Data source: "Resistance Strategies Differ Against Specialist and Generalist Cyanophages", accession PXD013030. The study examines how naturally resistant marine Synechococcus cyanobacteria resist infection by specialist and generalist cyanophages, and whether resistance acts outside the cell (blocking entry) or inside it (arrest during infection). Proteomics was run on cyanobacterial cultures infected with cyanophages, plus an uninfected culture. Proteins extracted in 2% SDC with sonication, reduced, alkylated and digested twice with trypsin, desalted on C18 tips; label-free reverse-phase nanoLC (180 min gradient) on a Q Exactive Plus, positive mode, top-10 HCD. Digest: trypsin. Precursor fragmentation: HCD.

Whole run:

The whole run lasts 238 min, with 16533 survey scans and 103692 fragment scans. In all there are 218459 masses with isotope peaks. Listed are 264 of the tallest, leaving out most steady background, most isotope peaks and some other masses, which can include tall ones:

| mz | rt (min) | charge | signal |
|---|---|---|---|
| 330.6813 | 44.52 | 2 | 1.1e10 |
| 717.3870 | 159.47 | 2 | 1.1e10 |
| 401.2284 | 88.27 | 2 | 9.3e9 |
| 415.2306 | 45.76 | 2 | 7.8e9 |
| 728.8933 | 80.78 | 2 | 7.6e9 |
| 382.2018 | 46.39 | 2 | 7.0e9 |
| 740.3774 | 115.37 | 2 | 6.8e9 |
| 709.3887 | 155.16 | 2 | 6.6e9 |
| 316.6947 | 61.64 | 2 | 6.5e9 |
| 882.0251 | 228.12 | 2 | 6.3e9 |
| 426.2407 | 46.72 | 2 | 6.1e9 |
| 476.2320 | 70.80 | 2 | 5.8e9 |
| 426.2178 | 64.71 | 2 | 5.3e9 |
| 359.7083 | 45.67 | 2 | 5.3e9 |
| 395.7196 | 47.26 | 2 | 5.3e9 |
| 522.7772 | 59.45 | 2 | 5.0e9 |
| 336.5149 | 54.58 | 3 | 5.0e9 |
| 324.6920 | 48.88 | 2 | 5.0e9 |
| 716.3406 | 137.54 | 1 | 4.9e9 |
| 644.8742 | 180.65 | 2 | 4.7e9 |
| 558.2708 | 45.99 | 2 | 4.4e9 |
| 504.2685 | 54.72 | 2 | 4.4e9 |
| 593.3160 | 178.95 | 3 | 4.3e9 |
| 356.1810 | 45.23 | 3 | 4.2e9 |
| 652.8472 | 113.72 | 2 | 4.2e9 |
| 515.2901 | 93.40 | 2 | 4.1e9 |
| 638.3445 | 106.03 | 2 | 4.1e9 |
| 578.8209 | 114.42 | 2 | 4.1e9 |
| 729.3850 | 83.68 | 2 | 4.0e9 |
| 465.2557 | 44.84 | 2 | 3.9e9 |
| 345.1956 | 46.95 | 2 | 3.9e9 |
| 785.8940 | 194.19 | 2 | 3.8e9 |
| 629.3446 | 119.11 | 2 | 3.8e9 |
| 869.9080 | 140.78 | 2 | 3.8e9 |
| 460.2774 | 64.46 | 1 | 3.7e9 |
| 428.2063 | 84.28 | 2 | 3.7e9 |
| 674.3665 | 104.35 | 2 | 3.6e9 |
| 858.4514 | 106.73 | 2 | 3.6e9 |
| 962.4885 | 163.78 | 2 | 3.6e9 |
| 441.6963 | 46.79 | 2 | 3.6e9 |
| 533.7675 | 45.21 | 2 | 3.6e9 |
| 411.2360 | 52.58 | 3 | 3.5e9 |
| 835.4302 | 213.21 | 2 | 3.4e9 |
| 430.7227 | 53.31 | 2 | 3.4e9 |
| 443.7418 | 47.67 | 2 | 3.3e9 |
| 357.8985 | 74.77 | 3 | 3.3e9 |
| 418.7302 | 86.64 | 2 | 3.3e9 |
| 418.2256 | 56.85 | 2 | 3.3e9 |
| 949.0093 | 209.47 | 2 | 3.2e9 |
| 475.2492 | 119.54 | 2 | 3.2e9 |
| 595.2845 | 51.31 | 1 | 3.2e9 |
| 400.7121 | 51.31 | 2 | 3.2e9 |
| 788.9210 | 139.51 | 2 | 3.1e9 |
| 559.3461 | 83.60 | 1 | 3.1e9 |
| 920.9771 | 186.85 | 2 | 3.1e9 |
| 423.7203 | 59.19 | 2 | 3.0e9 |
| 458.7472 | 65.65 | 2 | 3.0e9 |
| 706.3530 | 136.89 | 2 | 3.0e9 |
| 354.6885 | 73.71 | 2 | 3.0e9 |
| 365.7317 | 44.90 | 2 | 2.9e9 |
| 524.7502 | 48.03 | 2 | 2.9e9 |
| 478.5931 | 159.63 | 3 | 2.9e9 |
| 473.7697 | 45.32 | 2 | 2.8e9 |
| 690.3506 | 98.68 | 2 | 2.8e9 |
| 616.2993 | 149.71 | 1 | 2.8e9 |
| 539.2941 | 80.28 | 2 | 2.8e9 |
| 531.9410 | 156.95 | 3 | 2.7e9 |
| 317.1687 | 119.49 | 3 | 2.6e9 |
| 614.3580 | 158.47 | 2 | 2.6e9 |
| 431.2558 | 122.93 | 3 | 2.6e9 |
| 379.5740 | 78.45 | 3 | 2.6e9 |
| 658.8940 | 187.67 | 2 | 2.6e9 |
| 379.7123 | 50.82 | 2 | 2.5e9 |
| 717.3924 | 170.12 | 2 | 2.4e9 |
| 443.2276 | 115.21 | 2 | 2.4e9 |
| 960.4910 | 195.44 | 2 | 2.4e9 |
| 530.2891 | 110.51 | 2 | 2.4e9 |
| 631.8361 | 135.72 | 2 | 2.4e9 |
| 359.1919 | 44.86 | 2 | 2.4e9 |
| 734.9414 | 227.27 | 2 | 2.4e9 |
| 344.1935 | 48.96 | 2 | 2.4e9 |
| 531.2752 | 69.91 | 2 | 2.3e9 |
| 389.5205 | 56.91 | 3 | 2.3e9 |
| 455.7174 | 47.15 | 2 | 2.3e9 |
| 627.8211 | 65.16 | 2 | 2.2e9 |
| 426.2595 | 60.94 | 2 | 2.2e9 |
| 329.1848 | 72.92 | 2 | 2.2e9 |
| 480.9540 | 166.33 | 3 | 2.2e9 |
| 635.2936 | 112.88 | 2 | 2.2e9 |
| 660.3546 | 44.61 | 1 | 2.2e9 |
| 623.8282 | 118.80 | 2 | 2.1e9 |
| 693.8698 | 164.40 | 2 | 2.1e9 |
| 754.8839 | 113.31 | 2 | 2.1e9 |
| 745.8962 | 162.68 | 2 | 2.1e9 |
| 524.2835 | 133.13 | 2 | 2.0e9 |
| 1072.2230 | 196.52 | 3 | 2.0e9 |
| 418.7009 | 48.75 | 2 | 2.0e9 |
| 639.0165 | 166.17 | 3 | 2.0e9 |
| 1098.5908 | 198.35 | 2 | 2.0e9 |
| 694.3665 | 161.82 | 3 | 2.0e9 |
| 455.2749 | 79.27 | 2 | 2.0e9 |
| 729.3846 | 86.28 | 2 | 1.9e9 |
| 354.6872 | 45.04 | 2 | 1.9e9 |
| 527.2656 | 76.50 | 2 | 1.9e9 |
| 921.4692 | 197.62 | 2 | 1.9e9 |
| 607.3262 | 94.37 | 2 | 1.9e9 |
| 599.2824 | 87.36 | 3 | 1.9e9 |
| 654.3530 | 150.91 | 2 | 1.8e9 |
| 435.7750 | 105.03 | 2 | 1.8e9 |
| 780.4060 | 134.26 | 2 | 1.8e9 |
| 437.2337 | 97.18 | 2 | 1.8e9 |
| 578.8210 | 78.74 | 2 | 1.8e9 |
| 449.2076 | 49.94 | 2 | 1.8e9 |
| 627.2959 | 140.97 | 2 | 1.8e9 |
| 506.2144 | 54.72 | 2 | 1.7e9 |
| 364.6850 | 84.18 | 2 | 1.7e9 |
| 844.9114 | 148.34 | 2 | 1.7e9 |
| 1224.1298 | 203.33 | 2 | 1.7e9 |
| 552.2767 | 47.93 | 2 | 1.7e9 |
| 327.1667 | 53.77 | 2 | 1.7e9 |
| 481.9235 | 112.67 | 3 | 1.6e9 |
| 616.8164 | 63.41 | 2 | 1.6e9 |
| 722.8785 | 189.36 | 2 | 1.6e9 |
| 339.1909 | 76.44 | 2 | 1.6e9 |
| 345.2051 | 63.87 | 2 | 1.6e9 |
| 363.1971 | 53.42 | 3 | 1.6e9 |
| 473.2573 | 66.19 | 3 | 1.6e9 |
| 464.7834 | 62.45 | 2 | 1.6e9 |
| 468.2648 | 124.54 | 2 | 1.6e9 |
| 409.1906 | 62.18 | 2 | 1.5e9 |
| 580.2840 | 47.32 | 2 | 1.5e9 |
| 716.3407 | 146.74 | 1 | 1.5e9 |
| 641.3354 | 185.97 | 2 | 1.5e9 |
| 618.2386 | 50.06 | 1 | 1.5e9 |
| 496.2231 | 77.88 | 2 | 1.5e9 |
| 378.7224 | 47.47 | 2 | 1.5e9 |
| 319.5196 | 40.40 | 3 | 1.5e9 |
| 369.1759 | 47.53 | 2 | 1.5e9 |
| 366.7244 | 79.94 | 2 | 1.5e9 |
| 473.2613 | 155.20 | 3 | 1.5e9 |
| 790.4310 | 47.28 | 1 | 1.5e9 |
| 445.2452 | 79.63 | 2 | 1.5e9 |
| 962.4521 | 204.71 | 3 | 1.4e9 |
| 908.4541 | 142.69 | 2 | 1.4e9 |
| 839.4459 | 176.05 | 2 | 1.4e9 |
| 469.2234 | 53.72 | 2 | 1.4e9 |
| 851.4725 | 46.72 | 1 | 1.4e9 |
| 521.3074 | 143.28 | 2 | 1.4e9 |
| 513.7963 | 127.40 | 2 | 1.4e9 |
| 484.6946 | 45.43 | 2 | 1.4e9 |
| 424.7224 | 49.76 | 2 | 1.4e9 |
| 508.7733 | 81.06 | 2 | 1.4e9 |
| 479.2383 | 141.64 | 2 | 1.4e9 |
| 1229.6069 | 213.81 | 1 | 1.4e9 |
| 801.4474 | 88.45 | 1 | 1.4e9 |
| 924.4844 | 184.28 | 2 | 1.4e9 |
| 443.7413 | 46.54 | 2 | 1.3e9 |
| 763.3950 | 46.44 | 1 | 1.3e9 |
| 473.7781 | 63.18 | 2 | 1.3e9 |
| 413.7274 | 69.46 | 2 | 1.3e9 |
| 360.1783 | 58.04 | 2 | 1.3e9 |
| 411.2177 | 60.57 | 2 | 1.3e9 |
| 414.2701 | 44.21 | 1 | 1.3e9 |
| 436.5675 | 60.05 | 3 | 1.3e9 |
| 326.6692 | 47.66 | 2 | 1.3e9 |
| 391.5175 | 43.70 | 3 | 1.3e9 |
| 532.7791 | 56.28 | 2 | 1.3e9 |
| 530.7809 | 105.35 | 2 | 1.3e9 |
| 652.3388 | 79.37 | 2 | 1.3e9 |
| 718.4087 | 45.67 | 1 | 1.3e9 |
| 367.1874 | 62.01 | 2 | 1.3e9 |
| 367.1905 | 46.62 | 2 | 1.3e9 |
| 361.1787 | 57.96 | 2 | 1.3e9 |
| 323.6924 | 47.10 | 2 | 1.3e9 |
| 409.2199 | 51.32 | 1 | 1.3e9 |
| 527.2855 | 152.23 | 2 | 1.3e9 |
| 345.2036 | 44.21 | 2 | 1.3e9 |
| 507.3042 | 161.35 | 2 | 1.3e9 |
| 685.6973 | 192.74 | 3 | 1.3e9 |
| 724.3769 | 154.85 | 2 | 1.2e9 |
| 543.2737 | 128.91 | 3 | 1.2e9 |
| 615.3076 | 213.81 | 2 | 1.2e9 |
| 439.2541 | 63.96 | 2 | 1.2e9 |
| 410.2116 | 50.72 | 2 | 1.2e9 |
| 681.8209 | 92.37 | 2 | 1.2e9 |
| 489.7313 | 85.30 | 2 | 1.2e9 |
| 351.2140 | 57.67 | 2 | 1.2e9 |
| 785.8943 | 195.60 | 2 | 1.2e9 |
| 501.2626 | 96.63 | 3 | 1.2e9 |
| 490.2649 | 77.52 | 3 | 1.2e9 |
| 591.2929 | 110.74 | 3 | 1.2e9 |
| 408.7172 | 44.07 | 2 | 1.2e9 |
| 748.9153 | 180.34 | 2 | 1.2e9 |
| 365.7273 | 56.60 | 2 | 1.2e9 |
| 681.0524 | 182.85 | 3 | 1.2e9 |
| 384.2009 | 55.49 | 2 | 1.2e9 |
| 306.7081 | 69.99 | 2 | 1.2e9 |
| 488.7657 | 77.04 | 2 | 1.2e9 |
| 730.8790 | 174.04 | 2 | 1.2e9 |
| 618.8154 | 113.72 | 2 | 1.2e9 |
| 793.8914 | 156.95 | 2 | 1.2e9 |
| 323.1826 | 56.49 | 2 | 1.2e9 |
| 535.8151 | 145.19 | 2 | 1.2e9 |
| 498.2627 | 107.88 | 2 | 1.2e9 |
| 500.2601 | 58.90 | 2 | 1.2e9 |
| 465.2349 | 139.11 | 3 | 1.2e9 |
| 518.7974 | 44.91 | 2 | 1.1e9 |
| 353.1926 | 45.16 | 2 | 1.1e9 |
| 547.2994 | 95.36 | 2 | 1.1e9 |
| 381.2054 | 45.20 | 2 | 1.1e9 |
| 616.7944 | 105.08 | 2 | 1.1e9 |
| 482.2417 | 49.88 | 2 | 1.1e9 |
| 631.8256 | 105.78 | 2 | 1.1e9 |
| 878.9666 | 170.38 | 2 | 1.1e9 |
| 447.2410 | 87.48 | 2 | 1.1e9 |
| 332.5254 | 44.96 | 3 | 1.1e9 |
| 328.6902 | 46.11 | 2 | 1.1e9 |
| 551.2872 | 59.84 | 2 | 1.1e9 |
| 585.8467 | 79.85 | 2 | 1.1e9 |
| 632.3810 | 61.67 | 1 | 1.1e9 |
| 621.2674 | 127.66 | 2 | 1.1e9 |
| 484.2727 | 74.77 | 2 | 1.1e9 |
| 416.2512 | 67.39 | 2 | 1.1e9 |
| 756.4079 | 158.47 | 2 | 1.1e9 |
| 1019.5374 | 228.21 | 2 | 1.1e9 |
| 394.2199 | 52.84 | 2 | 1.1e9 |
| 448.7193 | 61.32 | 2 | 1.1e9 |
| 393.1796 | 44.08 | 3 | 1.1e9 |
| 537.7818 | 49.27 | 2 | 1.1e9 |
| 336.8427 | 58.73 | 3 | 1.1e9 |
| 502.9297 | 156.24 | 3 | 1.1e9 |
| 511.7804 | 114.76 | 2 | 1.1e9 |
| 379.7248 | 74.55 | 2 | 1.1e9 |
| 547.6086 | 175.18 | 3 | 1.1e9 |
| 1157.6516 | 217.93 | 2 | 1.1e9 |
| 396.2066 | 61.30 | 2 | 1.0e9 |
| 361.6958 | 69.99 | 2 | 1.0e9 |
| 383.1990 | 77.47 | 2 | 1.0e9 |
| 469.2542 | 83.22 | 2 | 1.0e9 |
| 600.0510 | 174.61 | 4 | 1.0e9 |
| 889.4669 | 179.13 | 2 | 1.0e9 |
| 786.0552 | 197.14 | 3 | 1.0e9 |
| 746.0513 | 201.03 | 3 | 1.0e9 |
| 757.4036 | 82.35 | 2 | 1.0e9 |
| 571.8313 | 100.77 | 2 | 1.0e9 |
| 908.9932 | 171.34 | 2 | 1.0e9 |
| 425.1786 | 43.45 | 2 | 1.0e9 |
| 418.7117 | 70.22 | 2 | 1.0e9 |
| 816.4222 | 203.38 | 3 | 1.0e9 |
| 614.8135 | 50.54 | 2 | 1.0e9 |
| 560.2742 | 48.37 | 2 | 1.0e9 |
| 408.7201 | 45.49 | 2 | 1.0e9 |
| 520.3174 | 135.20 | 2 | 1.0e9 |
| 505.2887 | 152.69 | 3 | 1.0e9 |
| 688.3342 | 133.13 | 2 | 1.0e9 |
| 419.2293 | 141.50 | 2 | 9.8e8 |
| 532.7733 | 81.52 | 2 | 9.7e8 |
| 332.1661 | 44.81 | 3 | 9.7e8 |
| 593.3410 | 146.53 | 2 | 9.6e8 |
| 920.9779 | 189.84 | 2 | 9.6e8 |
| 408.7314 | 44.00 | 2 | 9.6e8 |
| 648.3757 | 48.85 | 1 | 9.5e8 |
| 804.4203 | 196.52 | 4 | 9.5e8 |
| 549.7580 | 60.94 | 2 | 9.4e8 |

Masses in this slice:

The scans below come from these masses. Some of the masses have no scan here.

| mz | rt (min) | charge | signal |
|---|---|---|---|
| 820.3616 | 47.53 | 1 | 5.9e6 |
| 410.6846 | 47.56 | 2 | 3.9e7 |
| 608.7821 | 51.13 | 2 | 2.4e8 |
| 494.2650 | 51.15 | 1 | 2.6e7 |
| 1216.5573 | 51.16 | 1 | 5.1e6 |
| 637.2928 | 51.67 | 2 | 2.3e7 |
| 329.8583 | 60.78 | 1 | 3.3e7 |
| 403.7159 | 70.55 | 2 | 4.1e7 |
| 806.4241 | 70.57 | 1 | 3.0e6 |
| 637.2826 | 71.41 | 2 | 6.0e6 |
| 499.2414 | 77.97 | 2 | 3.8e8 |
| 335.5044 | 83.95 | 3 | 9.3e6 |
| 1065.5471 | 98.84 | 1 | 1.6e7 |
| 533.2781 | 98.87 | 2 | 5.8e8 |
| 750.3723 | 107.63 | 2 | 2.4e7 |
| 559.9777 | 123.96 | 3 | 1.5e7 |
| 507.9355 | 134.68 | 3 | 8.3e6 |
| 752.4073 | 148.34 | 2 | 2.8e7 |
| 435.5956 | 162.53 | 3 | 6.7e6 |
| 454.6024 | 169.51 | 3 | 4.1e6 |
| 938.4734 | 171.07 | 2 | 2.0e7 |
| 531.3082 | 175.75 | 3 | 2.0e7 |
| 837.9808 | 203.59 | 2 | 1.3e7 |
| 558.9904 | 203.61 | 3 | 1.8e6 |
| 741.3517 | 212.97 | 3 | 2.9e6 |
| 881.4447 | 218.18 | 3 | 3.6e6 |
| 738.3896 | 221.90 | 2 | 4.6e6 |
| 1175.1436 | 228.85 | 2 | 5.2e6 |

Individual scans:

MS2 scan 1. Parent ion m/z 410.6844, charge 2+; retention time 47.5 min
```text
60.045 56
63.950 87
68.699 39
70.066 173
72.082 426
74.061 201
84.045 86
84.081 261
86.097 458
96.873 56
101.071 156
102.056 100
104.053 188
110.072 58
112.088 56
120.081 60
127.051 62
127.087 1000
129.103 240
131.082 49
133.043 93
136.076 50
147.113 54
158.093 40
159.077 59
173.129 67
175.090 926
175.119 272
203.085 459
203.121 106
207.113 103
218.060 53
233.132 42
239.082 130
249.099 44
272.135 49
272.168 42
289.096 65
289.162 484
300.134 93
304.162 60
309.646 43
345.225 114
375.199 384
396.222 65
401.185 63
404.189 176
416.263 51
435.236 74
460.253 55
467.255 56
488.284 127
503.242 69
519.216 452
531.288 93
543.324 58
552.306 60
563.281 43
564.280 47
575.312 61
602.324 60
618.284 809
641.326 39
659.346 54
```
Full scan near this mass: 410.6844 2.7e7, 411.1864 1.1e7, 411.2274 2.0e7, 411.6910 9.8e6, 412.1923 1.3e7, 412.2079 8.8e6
Interpreted peaks: 175.119 (y(1) +R), 289.162 (y(2) +N), 404.189 (y(3) +D), 519.216 (y(4) +D), 618.284 (y(5) +V), 309.646 (y(5)^2+), 203.085 (b(2) +AM), 158.093 (y(1)-17), 272.135 (y(2)-17), 175.090 (a(2)), 72.082 (immonium V), 104.053 (immonium M), 112.088 (immonium R-17)
Best hit: AMVDDNR
Chance of being right: 99%
Other candidates: none

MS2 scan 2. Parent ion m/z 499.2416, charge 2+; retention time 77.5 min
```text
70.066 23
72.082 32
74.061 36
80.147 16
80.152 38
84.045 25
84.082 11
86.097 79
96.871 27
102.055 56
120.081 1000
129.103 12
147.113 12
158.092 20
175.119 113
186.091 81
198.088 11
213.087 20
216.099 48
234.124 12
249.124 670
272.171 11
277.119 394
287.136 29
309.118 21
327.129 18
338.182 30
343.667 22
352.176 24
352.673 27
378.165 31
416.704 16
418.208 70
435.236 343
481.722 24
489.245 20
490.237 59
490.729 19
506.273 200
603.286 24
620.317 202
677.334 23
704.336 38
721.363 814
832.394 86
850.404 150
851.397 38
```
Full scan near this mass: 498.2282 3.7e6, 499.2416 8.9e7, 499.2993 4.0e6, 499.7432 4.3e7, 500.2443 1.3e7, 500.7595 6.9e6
Interpreted peaks: 175.119 (y(1) +R), 338.182 (y(2) +Y), 435.236 (y(3) +P), 506.273 (y(4) +A), 620.317 (y(5) +N), 721.363 (y(6) +T), 850.404 (y(7) +E), 277.119 (b(2) +FE), 378.165 (b(3) +T), 158.092 (y(1)-17), 418.208 (y(3)-17), 489.245 (y(4)-17), 603.286 (y(5)-17), 704.336 (y(6)-17), 352.673 (y(6)-17^2+), 832.394 (y(7)-18), 416.704 (y(7)-18^2+), 249.124 (a(2)), 490.237 (p-18^2+), 490.729 (p-17^2+), 198.088 (TN-18 internal), 216.099 (TN internal), 287.136 (TNA internal), 70.066 (immonium P), 74.061 (immonium T), 84.045 (immonium E-18), 102.055 (immonium E), 120.081 (immonium F)
Best hit: FETNAPYR
Chance of being right: 99%
Other candidates: none

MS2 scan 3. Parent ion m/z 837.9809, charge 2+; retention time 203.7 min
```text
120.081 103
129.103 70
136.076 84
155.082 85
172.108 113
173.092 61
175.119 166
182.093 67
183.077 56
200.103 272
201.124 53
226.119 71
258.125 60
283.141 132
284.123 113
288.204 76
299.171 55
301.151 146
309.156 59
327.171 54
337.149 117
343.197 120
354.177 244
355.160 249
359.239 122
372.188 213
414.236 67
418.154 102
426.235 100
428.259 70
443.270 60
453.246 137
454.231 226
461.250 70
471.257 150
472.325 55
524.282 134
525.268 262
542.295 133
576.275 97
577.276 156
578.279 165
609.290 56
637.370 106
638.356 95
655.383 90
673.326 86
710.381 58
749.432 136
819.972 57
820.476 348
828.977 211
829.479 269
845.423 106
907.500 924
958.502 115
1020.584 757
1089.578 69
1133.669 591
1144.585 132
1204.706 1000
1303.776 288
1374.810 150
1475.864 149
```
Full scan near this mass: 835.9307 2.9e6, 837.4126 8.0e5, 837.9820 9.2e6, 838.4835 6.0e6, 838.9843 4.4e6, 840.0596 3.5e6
Interpreted peaks: 175.119 (y(1) +R), 288.204 (y(2) +L), 359.239 (y(3) +A), 472.325 (y(4) +L), 749.432 (y(6) +NY), 820.476 (y(7) +A), 907.500 (y(8) +S), 1020.584 (y(9) +L), 1133.669 (y(10) +L), 1204.706 (y(11) +A), 1303.776 (y(12) +V), 1374.810 (y(13) +A), 1475.864 (y(14) +T), 200.103 (b(2) +QA), 301.151 (b(3) +T), 372.188 (b(4) +A), 471.257 (b(5) +V), 542.295 (b(6) +A), 655.383 (b(7) +L), 182.093 (b(2)-18), 183.077 (b(2)-17), 283.141 (b(3)-18), 284.123 (b(3)-17), 354.177 (b(4)-18), 355.160 (b(4)-17), 453.246 (b(5)-18), 454.231 (b(5)-17), 524.282 (b(6)-18), 525.268 (b(6)-17), 637.370 (b(7)-18), 638.356 (b(7)-17), 172.108 (a(2)), 828.977 (p-18^2+), 155.082 (AT-18 internal), 173.092 (AT internal), 201.124 (LS internal), 343.197 (ATAV internal), 136.076 (immonium Y), 829.479 (p-18^2+ M+1)
Best hit: QATAVALLSANYLALR
Chance of being right: 99%
Other candidates: none

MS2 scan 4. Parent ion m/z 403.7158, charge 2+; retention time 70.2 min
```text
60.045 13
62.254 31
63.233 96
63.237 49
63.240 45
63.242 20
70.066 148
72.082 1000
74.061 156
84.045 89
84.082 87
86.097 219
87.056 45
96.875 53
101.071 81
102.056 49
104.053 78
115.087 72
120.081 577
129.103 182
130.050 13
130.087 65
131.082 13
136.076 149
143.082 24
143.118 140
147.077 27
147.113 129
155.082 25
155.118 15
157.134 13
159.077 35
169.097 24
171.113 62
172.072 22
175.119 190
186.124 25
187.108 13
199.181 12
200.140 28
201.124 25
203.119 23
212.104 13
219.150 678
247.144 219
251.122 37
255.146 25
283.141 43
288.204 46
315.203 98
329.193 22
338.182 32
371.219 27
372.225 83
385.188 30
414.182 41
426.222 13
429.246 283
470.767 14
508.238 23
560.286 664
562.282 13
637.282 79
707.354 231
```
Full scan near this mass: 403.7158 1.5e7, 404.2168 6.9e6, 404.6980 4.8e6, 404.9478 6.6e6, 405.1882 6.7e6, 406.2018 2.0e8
Interpreted peaks: 147.113 (y(1) +K), 315.203 (y(3) +PA), 372.225 (y(4) +G), 429.246 (y(5) +G), 560.286 (y(6) +M), 707.354 (y(7) +F), 247.144 (b(2) +VF), 129.103 (y(1)-18), 130.087 (y(1)-17), 200.140 (y(2)-18), 201.124 (y(2)-17), 219.150 (a(2)), 155.082 (GP internal), 169.097 (PA internal), 212.104 (GGP internal), 283.141 (GGPA internal), 70.066 (immonium P), 72.082 (immonium V), 84.082 (immonium K-17), 104.053 (immonium M), 120.081 (immonium F)
Best hit: VFMGGPAK
Chance of being right: 99%
Other candidates: none

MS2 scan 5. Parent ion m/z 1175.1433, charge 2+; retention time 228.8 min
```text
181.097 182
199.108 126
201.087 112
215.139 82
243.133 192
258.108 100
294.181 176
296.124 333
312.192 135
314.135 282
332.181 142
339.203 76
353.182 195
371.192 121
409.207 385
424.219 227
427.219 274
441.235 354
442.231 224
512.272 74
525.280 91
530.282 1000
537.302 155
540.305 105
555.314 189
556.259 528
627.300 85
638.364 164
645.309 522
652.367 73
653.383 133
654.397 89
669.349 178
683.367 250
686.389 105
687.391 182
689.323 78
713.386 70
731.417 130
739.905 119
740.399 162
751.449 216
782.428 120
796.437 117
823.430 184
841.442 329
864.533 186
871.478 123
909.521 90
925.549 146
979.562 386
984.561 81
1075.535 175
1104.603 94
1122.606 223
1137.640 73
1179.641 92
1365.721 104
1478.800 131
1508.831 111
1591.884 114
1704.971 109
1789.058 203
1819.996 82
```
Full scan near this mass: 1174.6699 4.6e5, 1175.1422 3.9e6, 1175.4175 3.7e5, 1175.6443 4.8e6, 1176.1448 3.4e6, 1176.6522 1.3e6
Interpreted peaks: 332.181 (y(3) +LEA), 530.282 (y(5) +PT), 645.309 (y(6) +D), 871.478 (y(8) +LI), 984.561 (y(9) +L), 1508.831 (y(14)), 258.108 (b(2) +EQ), 371.192 (b(3) +L), 442.231 (b(4) +A), 555.314 (b(5) +L), 683.367 (b(6) +Q), 740.399 (b(7) +G), 841.442 (b(8) +T), 1122.606 (b(11) +PLA), 1179.641 (b(12) +G), 1365.721 (b(13) +W), 1478.800 (b(14) +L), 1591.884 (b(15) +L), 1704.971 (b(16) +I), 1819.996 (b(17) +D), 201.087 (y(2)-18), 512.272 (y(5)-18), 627.300 (y(6)-18), 353.182 (b(3)-18), 424.219 (b(4)-18), 537.302 (b(5)-18), 823.430 (b(8)-18), 1104.603 (b(11)-18), 181.097 (TP-18 internal), 199.108 (TP internal), 215.139 (TL internal), 243.133 (LE internal), 294.181 (TPL-18 internal), 296.124 (DPT-18 internal), 312.192 (TPL internal), 314.135 (DPT internal), 339.203 (PLAG internal), 427.219 (IDPT internal), 441.235 (PTLE internal), 525.280 (PLAGW internal), 638.364 (PLAGWL internal)
Best hit: EQLALQGTPLAGWLLIDPTLEA
Chance of being right: 99%
Other candidates: none

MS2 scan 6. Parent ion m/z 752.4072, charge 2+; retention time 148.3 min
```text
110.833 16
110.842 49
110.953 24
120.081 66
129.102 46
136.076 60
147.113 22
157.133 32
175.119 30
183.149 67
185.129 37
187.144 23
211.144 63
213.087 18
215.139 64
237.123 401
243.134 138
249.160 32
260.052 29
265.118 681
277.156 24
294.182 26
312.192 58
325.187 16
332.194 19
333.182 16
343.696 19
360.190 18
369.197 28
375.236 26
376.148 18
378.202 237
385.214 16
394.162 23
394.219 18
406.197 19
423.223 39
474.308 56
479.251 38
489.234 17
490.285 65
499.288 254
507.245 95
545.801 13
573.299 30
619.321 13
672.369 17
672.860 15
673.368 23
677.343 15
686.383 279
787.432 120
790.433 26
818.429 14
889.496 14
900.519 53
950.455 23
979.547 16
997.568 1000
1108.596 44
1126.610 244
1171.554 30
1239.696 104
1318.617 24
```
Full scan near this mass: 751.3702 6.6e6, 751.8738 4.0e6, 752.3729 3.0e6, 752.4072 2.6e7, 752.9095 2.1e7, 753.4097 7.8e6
Interpreted peaks: 175.119 (y(1) +R), 375.236 (y(3) +VT), 474.308 (y(4) +V), 686.383 (y(6) +PD), 343.696 (y(6)^2+), 787.432 (y(7) +T), 394.219 (y(7)^2+), 900.519 (y(8) +L), 997.568 (y(9) +P), 499.288 (y(9)^2+), 1126.610 (y(10) +E), 1239.696 (y(11) +I), 265.118 (b(2) +TY), 378.202 (b(3) +I), 507.245 (b(4) +E), 818.429 (b(7) +PLT), 385.214 (y(7)-18^2+), 490.285 (y(9)-18^2+), 1108.596 (y(10)-18), 360.190 (b(3)-18), 489.234 (b(4)-18), 237.123 (a(2)), 479.251 (a(4)), 790.433 (a(7)), 183.149 (PL-28 internal), 187.144 (LT-28 internal), 211.144 (PL internal), 213.087 (PD internal), 215.139 (LT internal), 243.134 (IE internal), 249.160 (YI-28 internal), 277.156 (YI internal), 294.182 (PLT-18 internal), 312.192 (PLT internal), 406.197 (YIE internal), 136.076 (immonium Y)
Best hit: TYIEPLTPDVVTR
Chance of being right: 99%
Other candidates: none

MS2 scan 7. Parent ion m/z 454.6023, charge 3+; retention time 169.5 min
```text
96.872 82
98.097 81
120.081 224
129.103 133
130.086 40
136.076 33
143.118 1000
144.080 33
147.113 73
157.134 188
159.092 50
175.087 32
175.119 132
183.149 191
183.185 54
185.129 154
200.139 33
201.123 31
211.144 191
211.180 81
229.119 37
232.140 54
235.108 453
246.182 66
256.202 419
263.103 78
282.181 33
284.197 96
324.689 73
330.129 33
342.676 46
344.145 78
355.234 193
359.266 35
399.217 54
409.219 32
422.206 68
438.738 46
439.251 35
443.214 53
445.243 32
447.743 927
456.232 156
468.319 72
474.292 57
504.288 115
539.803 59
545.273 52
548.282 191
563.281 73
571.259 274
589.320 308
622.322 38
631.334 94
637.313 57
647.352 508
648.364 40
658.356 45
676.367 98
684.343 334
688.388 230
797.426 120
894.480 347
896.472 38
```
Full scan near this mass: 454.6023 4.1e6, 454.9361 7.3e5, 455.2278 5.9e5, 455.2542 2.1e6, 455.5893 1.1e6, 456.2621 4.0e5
Interpreted peaks: 175.119 (y(1) +R), 232.140 (y(2) +G), 456.232 (y(4) +SH), 571.259 (y(5) +D), 684.343 (y(6) +L), 342.676 (y(6)^2+), 797.426 (y(7) +L), 399.217 (y(7)^2+), 894.480 (y(8) +P), 447.743 (y(8)^2+), 504.288 (y(9)^2+ +L), 539.803 (y(10)^2+ +A), 284.197 (b(2) +[Carbamidomethyl]-II), 355.234 (b(3) +A), 468.319 (b(4) +L), 438.738 (y(8)-18^2+), 143.118 (a(1)), 256.202 (a(2)), 157.134 (IA-28 internal), 183.149 (LP-28 internal), 185.129 (IA internal), 201.123 (LD-28 internal), 211.144 (LP internal), 229.119 (LD internal), 282.181 (ALP internal)
Best hit: [Carbamidomethyl]-IIALPLLDSHGR
Chance of being right: 70%
Other candidates: none

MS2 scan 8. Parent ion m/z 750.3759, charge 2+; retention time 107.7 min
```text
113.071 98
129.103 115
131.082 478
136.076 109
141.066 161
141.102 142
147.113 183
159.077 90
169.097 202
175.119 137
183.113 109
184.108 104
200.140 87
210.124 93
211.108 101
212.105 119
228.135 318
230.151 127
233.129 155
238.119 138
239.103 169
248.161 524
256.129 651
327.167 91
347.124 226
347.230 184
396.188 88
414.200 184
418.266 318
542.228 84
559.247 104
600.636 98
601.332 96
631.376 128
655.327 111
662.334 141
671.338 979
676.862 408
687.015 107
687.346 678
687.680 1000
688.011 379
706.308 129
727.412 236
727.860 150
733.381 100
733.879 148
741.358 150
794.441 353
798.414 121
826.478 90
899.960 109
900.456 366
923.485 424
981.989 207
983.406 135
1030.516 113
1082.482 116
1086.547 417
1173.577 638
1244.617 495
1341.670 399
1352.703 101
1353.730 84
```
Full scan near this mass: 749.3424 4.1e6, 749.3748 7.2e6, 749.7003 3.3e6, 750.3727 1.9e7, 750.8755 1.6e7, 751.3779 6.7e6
Interpreted peaks: 147.113 (y(1) +K), 248.161 (y(2) +T), 347.230 (y(3) +V), 418.266 (y(4) +A), 631.376 (y(6) +NV), 794.441 (y(7) +Y), 923.485 (y(8) +E), 1086.547 (y(9) +Y), 1173.577 (y(10) +S), 1244.617 (y(11) +A), 1341.670 (y(12) +P), 671.338 (y(12)^2+), 159.077 (b(1) +[Carbamidomethyl]-T), 256.129 (b(2) +P), 327.167 (b(3) +A), 414.200 (b(4) +S), 706.308 (b(6) +YE), 983.406 (b(8) +YN), 1082.482 (b(9) +V), 129.103 (y(1)-18), 230.151 (y(2)-18), 662.334 (y(12)-18^2+), 238.119 (b(2)-18), 396.188 (b(4)-18), 559.247 (b(5)-18), 131.082 (a(1)), 228.135 (a(2)), 141.102 (PA-28 internal), 169.097 (PA internal), 136.076 (immonium Y)
Best hit: [Carbamidomethyl]-TPASYEYNVAVTK
Chance of being right: 75%
Other candidates: none

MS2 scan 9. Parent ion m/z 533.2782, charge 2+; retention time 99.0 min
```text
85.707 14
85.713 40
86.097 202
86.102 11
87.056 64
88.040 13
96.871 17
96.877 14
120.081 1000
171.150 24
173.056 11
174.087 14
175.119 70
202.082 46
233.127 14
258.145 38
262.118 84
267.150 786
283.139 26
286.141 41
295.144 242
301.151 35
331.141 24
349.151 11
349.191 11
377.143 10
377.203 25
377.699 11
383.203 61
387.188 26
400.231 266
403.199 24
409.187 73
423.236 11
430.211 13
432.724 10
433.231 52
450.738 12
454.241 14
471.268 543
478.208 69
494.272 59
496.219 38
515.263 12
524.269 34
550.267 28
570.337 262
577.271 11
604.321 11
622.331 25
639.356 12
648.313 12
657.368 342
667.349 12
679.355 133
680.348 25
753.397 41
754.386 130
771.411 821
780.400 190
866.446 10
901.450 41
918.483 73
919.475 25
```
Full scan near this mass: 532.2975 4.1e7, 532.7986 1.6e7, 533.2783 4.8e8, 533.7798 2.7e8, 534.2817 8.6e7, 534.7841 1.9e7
Interpreted peaks: 175.119 (y(1) +R), 400.231 (y(3) +PQ), 471.268 (y(4) +A), 570.337 (y(5) +V), 657.368 (y(6) +S), 771.411 (y(7) +N), 918.483 (y(8) +F), 295.144 (b(2) +FF), 409.187 (b(3) +N), 496.219 (b(4) +S), 383.203 (y(3)-17), 454.241 (y(4)-17), 639.356 (y(6)-18), 753.397 (y(7)-18), 754.386 (y(7)-17), 377.203 (y(7)-18^2+), 377.699 (y(7)-17^2+), 901.450 (y(8)-17), 450.738 (y(8)-18^2+), 478.208 (b(4)-18), 648.313 (b(6)-18), 267.150 (a(2)), 524.269 (p-18^2+), 174.087 (NS-28 internal), 202.082 (NS internal), 258.145 (SVA internal), 262.118 (FN internal), 283.139 (NSV-18 internal), 301.151 (NSV internal), 331.141 (FNS-18 internal), 349.151 (FNS internal), 87.056 (immonium N), 120.081 (immonium F)
Best hit: FFNSVAPQR
Chance of being right: 99%
Other candidates: none

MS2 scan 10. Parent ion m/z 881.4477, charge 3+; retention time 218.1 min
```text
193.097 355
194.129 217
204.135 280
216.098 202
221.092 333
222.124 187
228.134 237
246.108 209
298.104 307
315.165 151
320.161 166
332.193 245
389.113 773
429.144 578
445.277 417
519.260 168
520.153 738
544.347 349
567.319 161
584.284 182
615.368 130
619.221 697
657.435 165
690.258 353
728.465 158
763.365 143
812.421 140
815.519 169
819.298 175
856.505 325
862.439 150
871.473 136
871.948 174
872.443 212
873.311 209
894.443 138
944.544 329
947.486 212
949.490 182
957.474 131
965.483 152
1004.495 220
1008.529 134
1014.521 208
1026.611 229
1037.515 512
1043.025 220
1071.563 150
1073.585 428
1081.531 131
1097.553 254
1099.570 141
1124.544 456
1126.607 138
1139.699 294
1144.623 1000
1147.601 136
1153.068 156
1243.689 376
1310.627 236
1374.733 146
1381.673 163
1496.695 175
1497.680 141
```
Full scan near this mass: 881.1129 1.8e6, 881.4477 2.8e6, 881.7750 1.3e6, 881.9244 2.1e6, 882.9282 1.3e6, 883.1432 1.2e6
Interpreted peaks: 584.284 (y(6)), 1037.515 (y(10)), 519.260 (y(10)^2+), 1124.544 (y(11) +S), 1310.627 (y(12) +W), 1381.673 (y(13) +A), 1496.695 (y(14) +D), 1004.495 (y(19)^2+), 1097.553 (y(21)^2+ +SV), 221.092 (b(2) +GY), 320.161 (b(3) +V), 1153.068 (y(22)-17^2+), 1014.521 (b(10)-18), 193.097 (a(2)), 216.098 (GGT internal), 228.134 (LGG internal), 315.165 (VQS internal)
Best hit: GYVQSVDGLLLDAWSPDQLGGTGHR selected as M+1
Chance of being right: 90%
Other candidates: none

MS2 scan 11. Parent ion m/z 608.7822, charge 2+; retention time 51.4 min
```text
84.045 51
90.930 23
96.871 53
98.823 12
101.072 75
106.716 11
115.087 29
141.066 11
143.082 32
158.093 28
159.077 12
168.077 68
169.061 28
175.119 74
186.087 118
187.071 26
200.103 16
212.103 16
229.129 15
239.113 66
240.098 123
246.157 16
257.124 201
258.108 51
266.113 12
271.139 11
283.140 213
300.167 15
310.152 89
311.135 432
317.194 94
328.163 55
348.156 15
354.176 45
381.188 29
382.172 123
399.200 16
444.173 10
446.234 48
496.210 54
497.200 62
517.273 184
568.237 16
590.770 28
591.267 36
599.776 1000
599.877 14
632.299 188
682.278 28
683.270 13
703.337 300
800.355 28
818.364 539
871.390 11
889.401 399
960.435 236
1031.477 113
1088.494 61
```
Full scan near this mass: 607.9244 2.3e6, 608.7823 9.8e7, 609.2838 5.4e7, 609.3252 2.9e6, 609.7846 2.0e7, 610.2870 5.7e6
Interpreted peaks: 175.119 (y(1) +R), 246.157 (y(2) +A), 317.194 (y(3) +A), 446.234 (y(4) +E), 517.273 (y(5) +A), 632.299 (y(6) +D), 703.337 (y(7) +A), 818.364 (y(8) +D), 889.401 (y(9) +A), 960.435 (y(10) +A), 1031.477 (y(11) +A), 1088.494 (y(12) +G), 186.087 (b(2) +QG), 257.124 (b(3) +A), 328.163 (b(4) +A), 399.200 (b(5) +A), 300.167 (y(3)-17), 800.355 (y(8)-18), 871.390 (y(9)-18), 168.077 (b(2)-18), 169.061 (b(2)-17), 239.113 (b(3)-18), 240.098 (b(3)-17), 310.152 (b(4)-18), 311.135 (b(4)-17), 381.188 (b(5)-18), 382.172 (b(5)-17), 496.210 (b(6)-18), 497.200 (b(6)-17), 568.237 (b(7)-17), 682.278 (b(8)-18), 683.270 (b(8)-17), 101.072 (a(1)), 158.093 (a(2)), 229.129 (a(3)), 599.776 (p-18^2+), 115.087 (AA-28 internal), 143.082 (AA internal), 159.077 (AD-28 internal), 187.071 (AD internal), 200.103 (GAA internal), 258.108 (AAD internal), 271.139 (GAAA internal), 84.045 (immonium E-18)
Best hit: QGAAADADAEAAR
Chance of being right: 99%
Other candidates: none

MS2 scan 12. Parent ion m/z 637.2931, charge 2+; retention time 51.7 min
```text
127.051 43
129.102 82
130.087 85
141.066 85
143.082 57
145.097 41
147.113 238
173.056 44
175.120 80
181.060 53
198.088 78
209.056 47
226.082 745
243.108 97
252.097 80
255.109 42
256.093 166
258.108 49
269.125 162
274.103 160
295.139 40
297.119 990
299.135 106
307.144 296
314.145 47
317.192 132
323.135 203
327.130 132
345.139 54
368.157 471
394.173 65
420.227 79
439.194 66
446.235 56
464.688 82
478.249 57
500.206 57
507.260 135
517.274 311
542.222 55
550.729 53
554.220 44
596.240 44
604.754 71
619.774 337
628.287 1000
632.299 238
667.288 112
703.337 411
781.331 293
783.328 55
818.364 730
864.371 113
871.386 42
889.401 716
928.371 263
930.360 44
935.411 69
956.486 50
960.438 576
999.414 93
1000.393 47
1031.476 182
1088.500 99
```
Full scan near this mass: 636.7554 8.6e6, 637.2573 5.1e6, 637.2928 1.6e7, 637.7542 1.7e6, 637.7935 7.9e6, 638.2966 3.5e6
Interpreted peaks: 175.120 (y(1) +R), 317.192 (y(3) +AA), 446.235 (y(4) +E), 517.274 (y(5) +A), 632.299 (y(6) +D), 703.337 (y(7) +A), 818.364 (y(8) +D), 889.401 (y(9) +A), 960.438 (y(10) +A), 1031.476 (y(11) +A), 1088.500 (y(12) +G), 243.108 (b(2) +[Carbamidomethyl]-QG), 314.145 (b(3) +A), 871.386 (y(9)-18), 226.082 (b(2)-17), 297.119 (b(3)-17), 368.157 (b(4)-17), 439.194 (b(5)-17), 554.220 (b(6)-17), 628.287 (p-18^2+), 143.082 (AA internal), 258.108 (AAD internal)
Best hit: [Carbamidomethyl]-QGAAADADAEAAR
Chance of being right: 30%
Other candidates: none

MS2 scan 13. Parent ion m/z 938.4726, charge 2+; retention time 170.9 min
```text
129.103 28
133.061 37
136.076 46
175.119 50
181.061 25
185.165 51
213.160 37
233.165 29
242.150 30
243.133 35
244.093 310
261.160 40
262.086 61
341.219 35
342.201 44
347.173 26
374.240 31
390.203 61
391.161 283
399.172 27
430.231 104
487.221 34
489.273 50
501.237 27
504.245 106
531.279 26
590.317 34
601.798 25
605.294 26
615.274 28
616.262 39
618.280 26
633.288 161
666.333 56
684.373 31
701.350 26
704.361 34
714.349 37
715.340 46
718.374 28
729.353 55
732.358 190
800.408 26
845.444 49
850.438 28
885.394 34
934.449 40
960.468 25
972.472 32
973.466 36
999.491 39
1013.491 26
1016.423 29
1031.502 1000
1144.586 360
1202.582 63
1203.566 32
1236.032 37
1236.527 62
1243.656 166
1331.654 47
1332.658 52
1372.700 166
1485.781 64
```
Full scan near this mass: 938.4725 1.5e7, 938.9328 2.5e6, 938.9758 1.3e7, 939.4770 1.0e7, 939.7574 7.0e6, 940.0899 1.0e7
Interpreted peaks: 374.240 (y(4)), 590.317 (y(6) +SE), 718.374 (y(7) +Q), 934.449 (y(9) +SE), 1031.502 (y(10) +P), 1144.586 (y(11) +L), 1243.656 (y(12) +V), 1372.700 (y(13) +E), 1485.781 (y(14) +L), 244.093 (b(2) +DQ), 391.161 (b(3) +F), 504.245 (b(4) +L), 633.288 (b(5) +E), 732.358 (b(6) +V), 845.444 (b(7) +L), 129.103 (y(1)-18), 701.350 (y(7)-17), 1013.491 (y(10)-18), 487.221 (b(4)-17), 615.274 (b(5)-18), 616.262 (b(5)-17), 714.349 (b(6)-18), 605.294 (a(5)), 704.361 (a(6)), 185.165 (VL-28 internal), 213.160 (VL internal), 233.165 (FL-28 internal), 243.133 (LE internal), 261.160 (FL internal), 342.201 (LEV internal), 390.203 (FLE internal), 489.273 (FLEV internal)
Best hit: DQFLEVLPSEQSEGGLK
Chance of being right: 99%
Other candidates: none

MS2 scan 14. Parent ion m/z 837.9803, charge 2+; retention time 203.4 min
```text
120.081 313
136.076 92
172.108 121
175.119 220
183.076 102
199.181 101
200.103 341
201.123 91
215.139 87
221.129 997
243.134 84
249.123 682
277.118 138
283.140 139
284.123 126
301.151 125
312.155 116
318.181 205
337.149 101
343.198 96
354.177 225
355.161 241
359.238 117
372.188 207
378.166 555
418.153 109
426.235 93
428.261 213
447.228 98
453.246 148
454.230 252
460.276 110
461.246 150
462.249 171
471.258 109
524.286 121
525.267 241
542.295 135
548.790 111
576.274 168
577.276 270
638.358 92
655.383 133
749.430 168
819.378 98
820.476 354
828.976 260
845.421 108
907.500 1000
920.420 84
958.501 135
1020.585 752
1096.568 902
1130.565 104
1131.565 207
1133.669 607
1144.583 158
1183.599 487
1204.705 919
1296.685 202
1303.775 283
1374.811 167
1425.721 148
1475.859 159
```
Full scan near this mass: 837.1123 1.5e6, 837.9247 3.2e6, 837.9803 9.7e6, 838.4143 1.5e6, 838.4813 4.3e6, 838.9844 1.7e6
Same precursor as scan 3 and at about the same time. The peaks in common include scan 3's y(7), y(8), y(9), y(10), y(11), y(12), y(13) and y(14).
Interpreted peaks: 175.119 (y(1) +R), 359.238 (y(3) +AL), 749.430 (y(6) +NYL), 820.476 (y(7) +A), 907.500 (y(8) +S), 1020.585 (y(9) +L), 1133.669 (y(10) +L), 1204.705 (y(11) +A), 1303.775 (y(12) +V), 1374.811 (y(13) +A), 1475.859 (y(14) +T), 200.103 (b(2) +QA), 301.151 (b(3) +T), 372.188 (b(4) +A), 471.258 (b(5) +V), 542.295 (b(6) +A), 655.383 (b(7) +L), 183.076 (b(2)-17), 283.140 (b(3)-18), 284.123 (b(3)-17), 354.177 (b(4)-18), 355.161 (b(4)-17), 453.246 (b(5)-18), 454.230 (b(5)-17), 524.286 (b(6)-18), 525.267 (b(6)-17), 638.358 (b(7)-17), 172.108 (a(2)), 828.976 (p-18^2+), 201.123 (LS internal), 343.198 (ATAV internal), 136.076 (immonium Y)
Best hit: QATAVALLSANYLALR
Chance of being right: 99%
Other candidates: none

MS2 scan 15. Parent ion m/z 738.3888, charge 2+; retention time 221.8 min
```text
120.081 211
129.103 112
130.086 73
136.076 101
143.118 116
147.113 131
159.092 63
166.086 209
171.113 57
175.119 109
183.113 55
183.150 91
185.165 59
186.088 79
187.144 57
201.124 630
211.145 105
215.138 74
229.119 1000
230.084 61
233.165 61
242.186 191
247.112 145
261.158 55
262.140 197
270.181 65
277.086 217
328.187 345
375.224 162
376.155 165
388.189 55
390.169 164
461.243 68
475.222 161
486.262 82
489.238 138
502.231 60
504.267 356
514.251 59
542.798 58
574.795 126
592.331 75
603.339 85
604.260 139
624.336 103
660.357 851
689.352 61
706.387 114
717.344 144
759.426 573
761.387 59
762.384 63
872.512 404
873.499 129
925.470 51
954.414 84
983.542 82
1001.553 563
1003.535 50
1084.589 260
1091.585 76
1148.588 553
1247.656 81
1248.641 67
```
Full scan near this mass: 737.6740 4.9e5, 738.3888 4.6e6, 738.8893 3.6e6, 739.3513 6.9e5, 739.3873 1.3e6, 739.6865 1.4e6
Interpreted peaks: 147.113 (y(1) +K), 262.140 (y(2) +D), 375.224 (y(3) +L), 504.267 (y(4) +E), 603.339 (y(5) +V), 660.357 (y(6) +G), 759.426 (y(7) +V), 872.512 (y(8) +L), 1001.553 (y(9) +E), 1148.588 (y(10) +M[Oxidation]), 574.795 (y(10)^2+), 1247.656 (y(11) +V), 624.336 (y(11)^2+), 229.119 (b(2) +DL), 328.187 (b(3) +V), 475.222 (b(4) +M[Oxidation]), 604.260 (b(5) +E), 717.344 (b(6) +L), 129.103 (y(1)-18), 130.086 (y(1)-17), 983.542 (y(9)-18), 1084.589 (y(10)-64), 542.798 (y(10)-64^2+), 592.331 (y(11)-64^2+), 201.124 (a(2)), 689.352 (a(6)), 706.387 (p-64^2+), 247.112 (VM[Oxidation] internal), 270.181 (LVG internal), 277.086 (M[Oxidation]E internal), 376.155 (VM[Oxidation]E internal), 390.169 (M[Oxidation]EL internal), 489.238 (LVM[Oxidation]E internal)
Best hit: DLVM[Oxidation]ELVGVELDK
Chance of being right: 99%
Other candidates: none

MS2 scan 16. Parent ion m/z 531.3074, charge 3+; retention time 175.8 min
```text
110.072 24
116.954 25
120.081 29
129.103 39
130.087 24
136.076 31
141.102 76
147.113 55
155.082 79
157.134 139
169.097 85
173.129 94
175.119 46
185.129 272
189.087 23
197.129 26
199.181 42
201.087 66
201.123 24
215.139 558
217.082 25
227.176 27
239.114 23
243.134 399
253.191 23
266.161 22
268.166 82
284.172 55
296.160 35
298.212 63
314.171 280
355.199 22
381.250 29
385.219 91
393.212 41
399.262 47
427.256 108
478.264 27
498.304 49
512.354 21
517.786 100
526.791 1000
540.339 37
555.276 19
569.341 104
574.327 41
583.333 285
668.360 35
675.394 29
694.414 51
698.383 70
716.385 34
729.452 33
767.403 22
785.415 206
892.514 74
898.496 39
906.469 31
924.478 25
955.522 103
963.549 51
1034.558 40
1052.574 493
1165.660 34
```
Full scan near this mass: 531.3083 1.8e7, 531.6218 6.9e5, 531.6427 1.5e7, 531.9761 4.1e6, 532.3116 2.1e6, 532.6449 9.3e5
Interpreted peaks: 147.113 (y(1) +K), 284.172 (y(2) +H), 385.219 (y(3) +T), 498.304 (y(4) +I), 569.341 (y(5) +A), 698.383 (y(6) +E), 785.415 (y(7) +S), 393.212 (y(7)^2+), 898.496 (y(8) +L), 955.522 (y(9) +G), 478.264 (y(9)^2+), 1052.574 (y(10) +P), 526.791 (y(10)^2+), 1165.660 (y(11) +L), 583.333 (y(11)^2+), 675.394 (y(13)^2+ +AI), 243.134 (b(2) +LE), 314.171 (b(3) +A), 427.256 (b(4) +I), 540.339 (b(5) +L), 694.414 (b(7) +PG), 129.103 (y(1)-18), 130.087 (y(1)-17), 266.161 (y(2)-18), 767.403 (y(7)-18), 1034.558 (y(10)-18), 517.786 (y(10)-18^2+), 574.327 (y(11)-18^2+), 296.160 (b(3)-18), 215.139 (a(2)), 399.262 (a(4)), 155.082 (PG internal), 157.134 (AI-28 internal), 173.129 (LS-28 internal), 185.129 (AI internal), 189.087 (SE-28 internal), 199.181 (IL-28 internal), 201.087 (EA internal), 201.123 (LS internal), 217.082 (SE internal), 227.176 (IL internal), 239.114 (TH internal), 268.166 (LPG internal), 298.212 (AIL internal), 355.199 (PGLS internal), 381.250 (ILPG internal), 555.276 (PGLSEA internal), 110.072 (immonium H)
Best hit: LEAILPGLSEAITHK
Chance of being right: 99%
Other candidates: none

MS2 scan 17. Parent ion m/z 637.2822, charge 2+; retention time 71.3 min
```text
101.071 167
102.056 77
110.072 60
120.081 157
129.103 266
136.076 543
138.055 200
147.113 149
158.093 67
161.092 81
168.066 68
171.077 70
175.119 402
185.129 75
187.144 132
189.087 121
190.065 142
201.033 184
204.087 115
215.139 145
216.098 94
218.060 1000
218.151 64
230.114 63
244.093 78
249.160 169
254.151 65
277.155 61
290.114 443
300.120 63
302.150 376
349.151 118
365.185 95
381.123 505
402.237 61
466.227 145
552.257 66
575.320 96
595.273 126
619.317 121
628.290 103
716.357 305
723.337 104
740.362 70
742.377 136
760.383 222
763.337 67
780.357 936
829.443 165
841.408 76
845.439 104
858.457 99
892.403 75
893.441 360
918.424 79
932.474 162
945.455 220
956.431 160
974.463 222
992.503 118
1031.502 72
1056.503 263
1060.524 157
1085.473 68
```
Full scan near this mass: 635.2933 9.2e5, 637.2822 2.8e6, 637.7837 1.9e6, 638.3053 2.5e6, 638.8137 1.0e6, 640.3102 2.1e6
Interpreted peaks: 147.113 (y(1) +K), 218.151 (y(2) +A), 365.185 (y(3) +M[Oxidation]), 595.273 (y(5) +ET), 723.337 (y(6) +Q), 780.357 (y(7) +G), 893.441 (y(8) +L), 1056.503 (y(9) +Y), 218.060 (b(2) +GC[Carbamidomethyl]), 381.123 (b(3) +Y), 129.103 (y(1)-18), 402.237 (y(4)-64), 716.357 (y(7)-64), 763.337 (y(7)-17), 829.443 (y(8)-64), 992.503 (y(9)-64), 190.065 (a(2)), 101.071 (immonium Q), 102.056 (immonium E), 136.076 (immonium Y)
Best hit: GC[Carbamidomethyl]YLGQETM[Oxidation]AK
Chance of being right: 99%
Other candidates: none

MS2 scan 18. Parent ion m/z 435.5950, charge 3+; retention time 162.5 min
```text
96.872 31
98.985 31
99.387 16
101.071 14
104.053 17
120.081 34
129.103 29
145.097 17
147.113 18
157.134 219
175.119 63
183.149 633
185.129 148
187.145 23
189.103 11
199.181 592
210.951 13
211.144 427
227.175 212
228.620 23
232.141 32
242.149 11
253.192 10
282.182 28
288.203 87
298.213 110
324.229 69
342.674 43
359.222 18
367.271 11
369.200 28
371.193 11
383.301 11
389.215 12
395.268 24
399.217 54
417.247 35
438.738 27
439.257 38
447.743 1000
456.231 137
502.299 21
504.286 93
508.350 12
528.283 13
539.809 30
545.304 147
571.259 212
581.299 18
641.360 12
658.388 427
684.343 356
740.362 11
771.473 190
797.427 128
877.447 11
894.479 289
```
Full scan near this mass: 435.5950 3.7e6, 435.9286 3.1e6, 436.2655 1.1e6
Interpreted peaks: 175.119 (y(1) +R), 232.141 (y(2) +G), 369.200 (y(3) +H), 456.231 (y(4) +S), 228.620 (y(4)^2+), 571.259 (y(5) +D), 684.343 (y(6) +L), 342.674 (y(6)^2+), 797.427 (y(7) +L), 399.217 (y(7)^2+), 894.479 (y(8) +P), 447.743 (y(8)^2+), 504.286 (y(9)^2+ +L), 539.809 (y(10)^2+ +A), 227.175 (b(2) +II), 298.213 (b(3) +A), 508.350 (b(5) +LP), 877.447 (y(8)-17), 438.738 (y(8)-18^2+), 199.181 (a(2)), 157.134 (IA-28 internal), 183.149 (LP-28 internal), 185.129 (IA internal), 211.144 (LP internal), 282.182 (ALP internal), 324.229 (LPL internal), 395.268 (IALP internal), 439.257 (PLLD internal)
Best hit: IIALPLLDSHGR
Chance of being right: 99%
Other candidates: none

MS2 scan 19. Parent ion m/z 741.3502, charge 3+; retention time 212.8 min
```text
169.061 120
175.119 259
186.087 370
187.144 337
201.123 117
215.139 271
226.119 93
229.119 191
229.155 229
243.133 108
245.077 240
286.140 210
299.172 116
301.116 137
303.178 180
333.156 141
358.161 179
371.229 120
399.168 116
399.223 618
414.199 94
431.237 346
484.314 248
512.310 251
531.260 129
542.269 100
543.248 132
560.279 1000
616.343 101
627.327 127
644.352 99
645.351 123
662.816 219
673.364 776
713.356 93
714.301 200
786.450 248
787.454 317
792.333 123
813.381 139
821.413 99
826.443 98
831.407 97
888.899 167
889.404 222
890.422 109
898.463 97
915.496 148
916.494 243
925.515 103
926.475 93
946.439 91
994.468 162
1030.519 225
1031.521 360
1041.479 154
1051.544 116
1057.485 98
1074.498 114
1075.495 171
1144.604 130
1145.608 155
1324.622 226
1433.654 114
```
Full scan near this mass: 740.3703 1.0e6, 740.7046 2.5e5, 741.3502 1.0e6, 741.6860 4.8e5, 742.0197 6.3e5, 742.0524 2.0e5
Interpreted peaks: 813.381 (y(6)), 926.475 (y(7) +I), 1041.479 (y(8) +D), 1324.622 (y(10) +PW), 662.816 (y(10)^2+), 186.087 (b(2) +QG), 714.301 (b(8)), 531.260 (y(4)-18), 169.061 (b(2)-17)
Best hit: QGAAEADALAPWDITYWSEK
Chance of being right: 85%
Other candidates: none

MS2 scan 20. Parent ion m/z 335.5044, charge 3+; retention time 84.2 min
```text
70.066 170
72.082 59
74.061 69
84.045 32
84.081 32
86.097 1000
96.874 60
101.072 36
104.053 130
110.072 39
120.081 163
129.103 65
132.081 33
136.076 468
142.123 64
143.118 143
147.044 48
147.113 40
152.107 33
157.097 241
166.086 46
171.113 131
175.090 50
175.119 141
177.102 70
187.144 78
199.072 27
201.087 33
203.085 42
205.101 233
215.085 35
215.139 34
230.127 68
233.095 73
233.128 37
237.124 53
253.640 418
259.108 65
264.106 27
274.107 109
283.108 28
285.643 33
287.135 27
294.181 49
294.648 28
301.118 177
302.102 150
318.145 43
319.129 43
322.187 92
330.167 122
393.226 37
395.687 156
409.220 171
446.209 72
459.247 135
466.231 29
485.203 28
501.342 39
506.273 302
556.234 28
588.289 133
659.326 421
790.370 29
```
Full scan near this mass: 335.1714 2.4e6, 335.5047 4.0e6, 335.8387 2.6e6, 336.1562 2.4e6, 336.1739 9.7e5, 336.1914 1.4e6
Interpreted peaks: 175.119 (y(1) +R), 322.187 (y(2) +F), 459.247 (y(3) +H), 230.127 (y(3)^2+), 588.289 (y(4) +E), 294.648 (y(4)^2+), 659.326 (y(5) +A), 330.167 (y(5)^2+), 790.370 (y(6) +M), 395.687 (y(6)^2+), 446.209 (y(7)^2+ +T), 215.139 (b(2) +LT), 285.643 (y(4)-18^2+), 187.144 (a(2)), 175.090 (MA-28 internal), 201.087 (AE internal), 203.085 (MA internal), 205.101 (TM-28 internal), 215.085 (TM-18 internal), 233.095 (TM internal), 74.061 (immonium T), 84.045 (immonium E-18), 86.097 (immonium L/I), 104.053 (immonium M), 110.072 (immonium H), 120.081 (immonium F)
Best hit: LTMAEHFR
Chance of being right: 99%
Other candidates: none

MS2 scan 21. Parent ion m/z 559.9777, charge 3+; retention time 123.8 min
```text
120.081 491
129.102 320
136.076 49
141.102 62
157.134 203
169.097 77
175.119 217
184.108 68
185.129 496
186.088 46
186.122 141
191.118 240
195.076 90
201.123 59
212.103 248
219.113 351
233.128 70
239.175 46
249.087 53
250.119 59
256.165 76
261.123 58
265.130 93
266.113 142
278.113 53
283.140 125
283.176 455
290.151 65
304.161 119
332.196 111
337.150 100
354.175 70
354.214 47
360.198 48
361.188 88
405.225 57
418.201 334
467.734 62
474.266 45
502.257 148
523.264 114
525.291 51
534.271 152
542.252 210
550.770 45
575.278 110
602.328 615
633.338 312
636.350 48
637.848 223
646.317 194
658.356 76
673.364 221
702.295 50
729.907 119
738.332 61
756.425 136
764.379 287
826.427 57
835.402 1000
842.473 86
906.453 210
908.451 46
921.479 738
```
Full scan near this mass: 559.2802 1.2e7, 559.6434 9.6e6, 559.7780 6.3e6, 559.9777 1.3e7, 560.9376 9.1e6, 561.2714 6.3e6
Interpreted peaks: 175.119 (y(1) +R), 360.198 (y(3) +AN), 523.264 (y(4) +Y), 636.350 (y(5) +I), 921.479 (y(8) +PST), 525.291 (y(9)^2+ +K), 602.328 (y(11)^2+ +PG), 637.848 (y(12)^2+ +A), 673.364 (y(13)^2+ +A), 729.907 (y(14)^2+ +I), 219.113 (b(2) +FA), 332.196 (b(3) +I), 474.266 (b(5) +AA), 756.425 (y(15)-18^2+), 191.118 (a(2)), 256.165 (AIA internal), 283.176 (PGK internal), 354.214 (APGK internal), 120.081 (immonium F), 136.076 (immonium Y)
Best hit: FAIAAPGKPSTIYANR selected as M+1
Chance of being right: 99%
Other candidates: none

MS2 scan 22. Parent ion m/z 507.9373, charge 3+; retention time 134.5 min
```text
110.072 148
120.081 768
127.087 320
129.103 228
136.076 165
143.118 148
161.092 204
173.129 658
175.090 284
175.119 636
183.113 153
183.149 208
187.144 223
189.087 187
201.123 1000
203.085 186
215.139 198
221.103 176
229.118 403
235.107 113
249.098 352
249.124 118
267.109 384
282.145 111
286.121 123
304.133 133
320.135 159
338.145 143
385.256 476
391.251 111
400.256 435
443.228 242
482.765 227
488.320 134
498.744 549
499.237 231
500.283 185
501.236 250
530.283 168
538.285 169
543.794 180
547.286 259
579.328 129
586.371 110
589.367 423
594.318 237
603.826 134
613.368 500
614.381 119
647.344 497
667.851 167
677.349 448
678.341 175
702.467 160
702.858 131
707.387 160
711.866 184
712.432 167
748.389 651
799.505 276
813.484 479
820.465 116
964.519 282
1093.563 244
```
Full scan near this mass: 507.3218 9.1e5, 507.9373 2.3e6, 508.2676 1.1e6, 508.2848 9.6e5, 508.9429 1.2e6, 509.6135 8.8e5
Interpreted peaks: 175.119 (y(1) +R), 579.328 (y(4) +EFK), 707.387 (y(5) +Q), 820.465 (y(6) +L), 964.519 (y(8) +GS), 482.765 (y(8)^2+), 1093.563 (y(9) +E), 547.286 (y(9)^2+), 603.826 (y(10)^2+ +L), 647.344 (y(11)^2+ +S), 711.866 (y(12)^2+ +E), 229.118 (b(2) +VE), 538.285 (y(9)-18^2+), 702.858 (y(12)-18^2+), 201.123 (a(2)), 120.081 (immonium F)
Best hit: VESLEGSLQEFKR
Chance of being right: 99%
Other candidates: none

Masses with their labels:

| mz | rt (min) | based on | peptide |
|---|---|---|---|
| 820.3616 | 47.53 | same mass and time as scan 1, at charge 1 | AMVDDNR |
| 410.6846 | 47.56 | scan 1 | AMVDDNR |
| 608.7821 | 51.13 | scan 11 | QGAAADADAEAAR |
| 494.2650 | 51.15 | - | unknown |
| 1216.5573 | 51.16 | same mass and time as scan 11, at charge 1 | QGAAADADAEAAR |
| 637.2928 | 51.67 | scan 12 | [Carbamidomethyl]-QGAAADADAEAAR (only a guess) |
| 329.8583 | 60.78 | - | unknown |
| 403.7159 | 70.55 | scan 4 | VFMGGPAK |
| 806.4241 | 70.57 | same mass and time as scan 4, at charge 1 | VFMGGPAK |
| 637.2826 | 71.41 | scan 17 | GC[Carbamidomethyl]YLGQETM[Oxidation]AK |
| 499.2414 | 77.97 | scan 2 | FETNAPYR |
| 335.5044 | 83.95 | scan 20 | LTMAEHFR |
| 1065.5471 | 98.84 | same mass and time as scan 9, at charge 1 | FFNSVAPQR |
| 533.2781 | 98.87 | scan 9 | FFNSVAPQR |
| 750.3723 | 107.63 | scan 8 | [Carbamidomethyl]-TPASYEYNVAVTK (uncertain) |
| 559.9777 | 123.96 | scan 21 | FAIAAPGKPSTIYANR selected as M+1 |
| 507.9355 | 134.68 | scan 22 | VESLEGSLQEFKR |
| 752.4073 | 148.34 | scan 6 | TYIEPLTPDVVTR |
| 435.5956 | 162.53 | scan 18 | IIALPLLDSHGR |
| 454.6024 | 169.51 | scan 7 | [Carbamidomethyl]-IIALPLLDSHGR (uncertain) |
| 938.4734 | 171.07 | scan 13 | DQFLEVLPSEQSEGGLK |
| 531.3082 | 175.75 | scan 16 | LEAILPGLSEAITHK |
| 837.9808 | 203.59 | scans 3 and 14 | QATAVALLSANYLALR |
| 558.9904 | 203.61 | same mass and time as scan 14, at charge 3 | QATAVALLSANYLALR |
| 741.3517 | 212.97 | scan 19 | QGAAEADALAPWDITYWSEK |
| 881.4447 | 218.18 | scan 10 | GYVQSVDGLLLDAWSPDQLGGTGHR selected as M+1 |
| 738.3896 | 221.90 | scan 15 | DLVM[Oxidation]ELVGVELDK |
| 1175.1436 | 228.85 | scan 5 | EQLALQGTPLAGWLLIDPTLEA |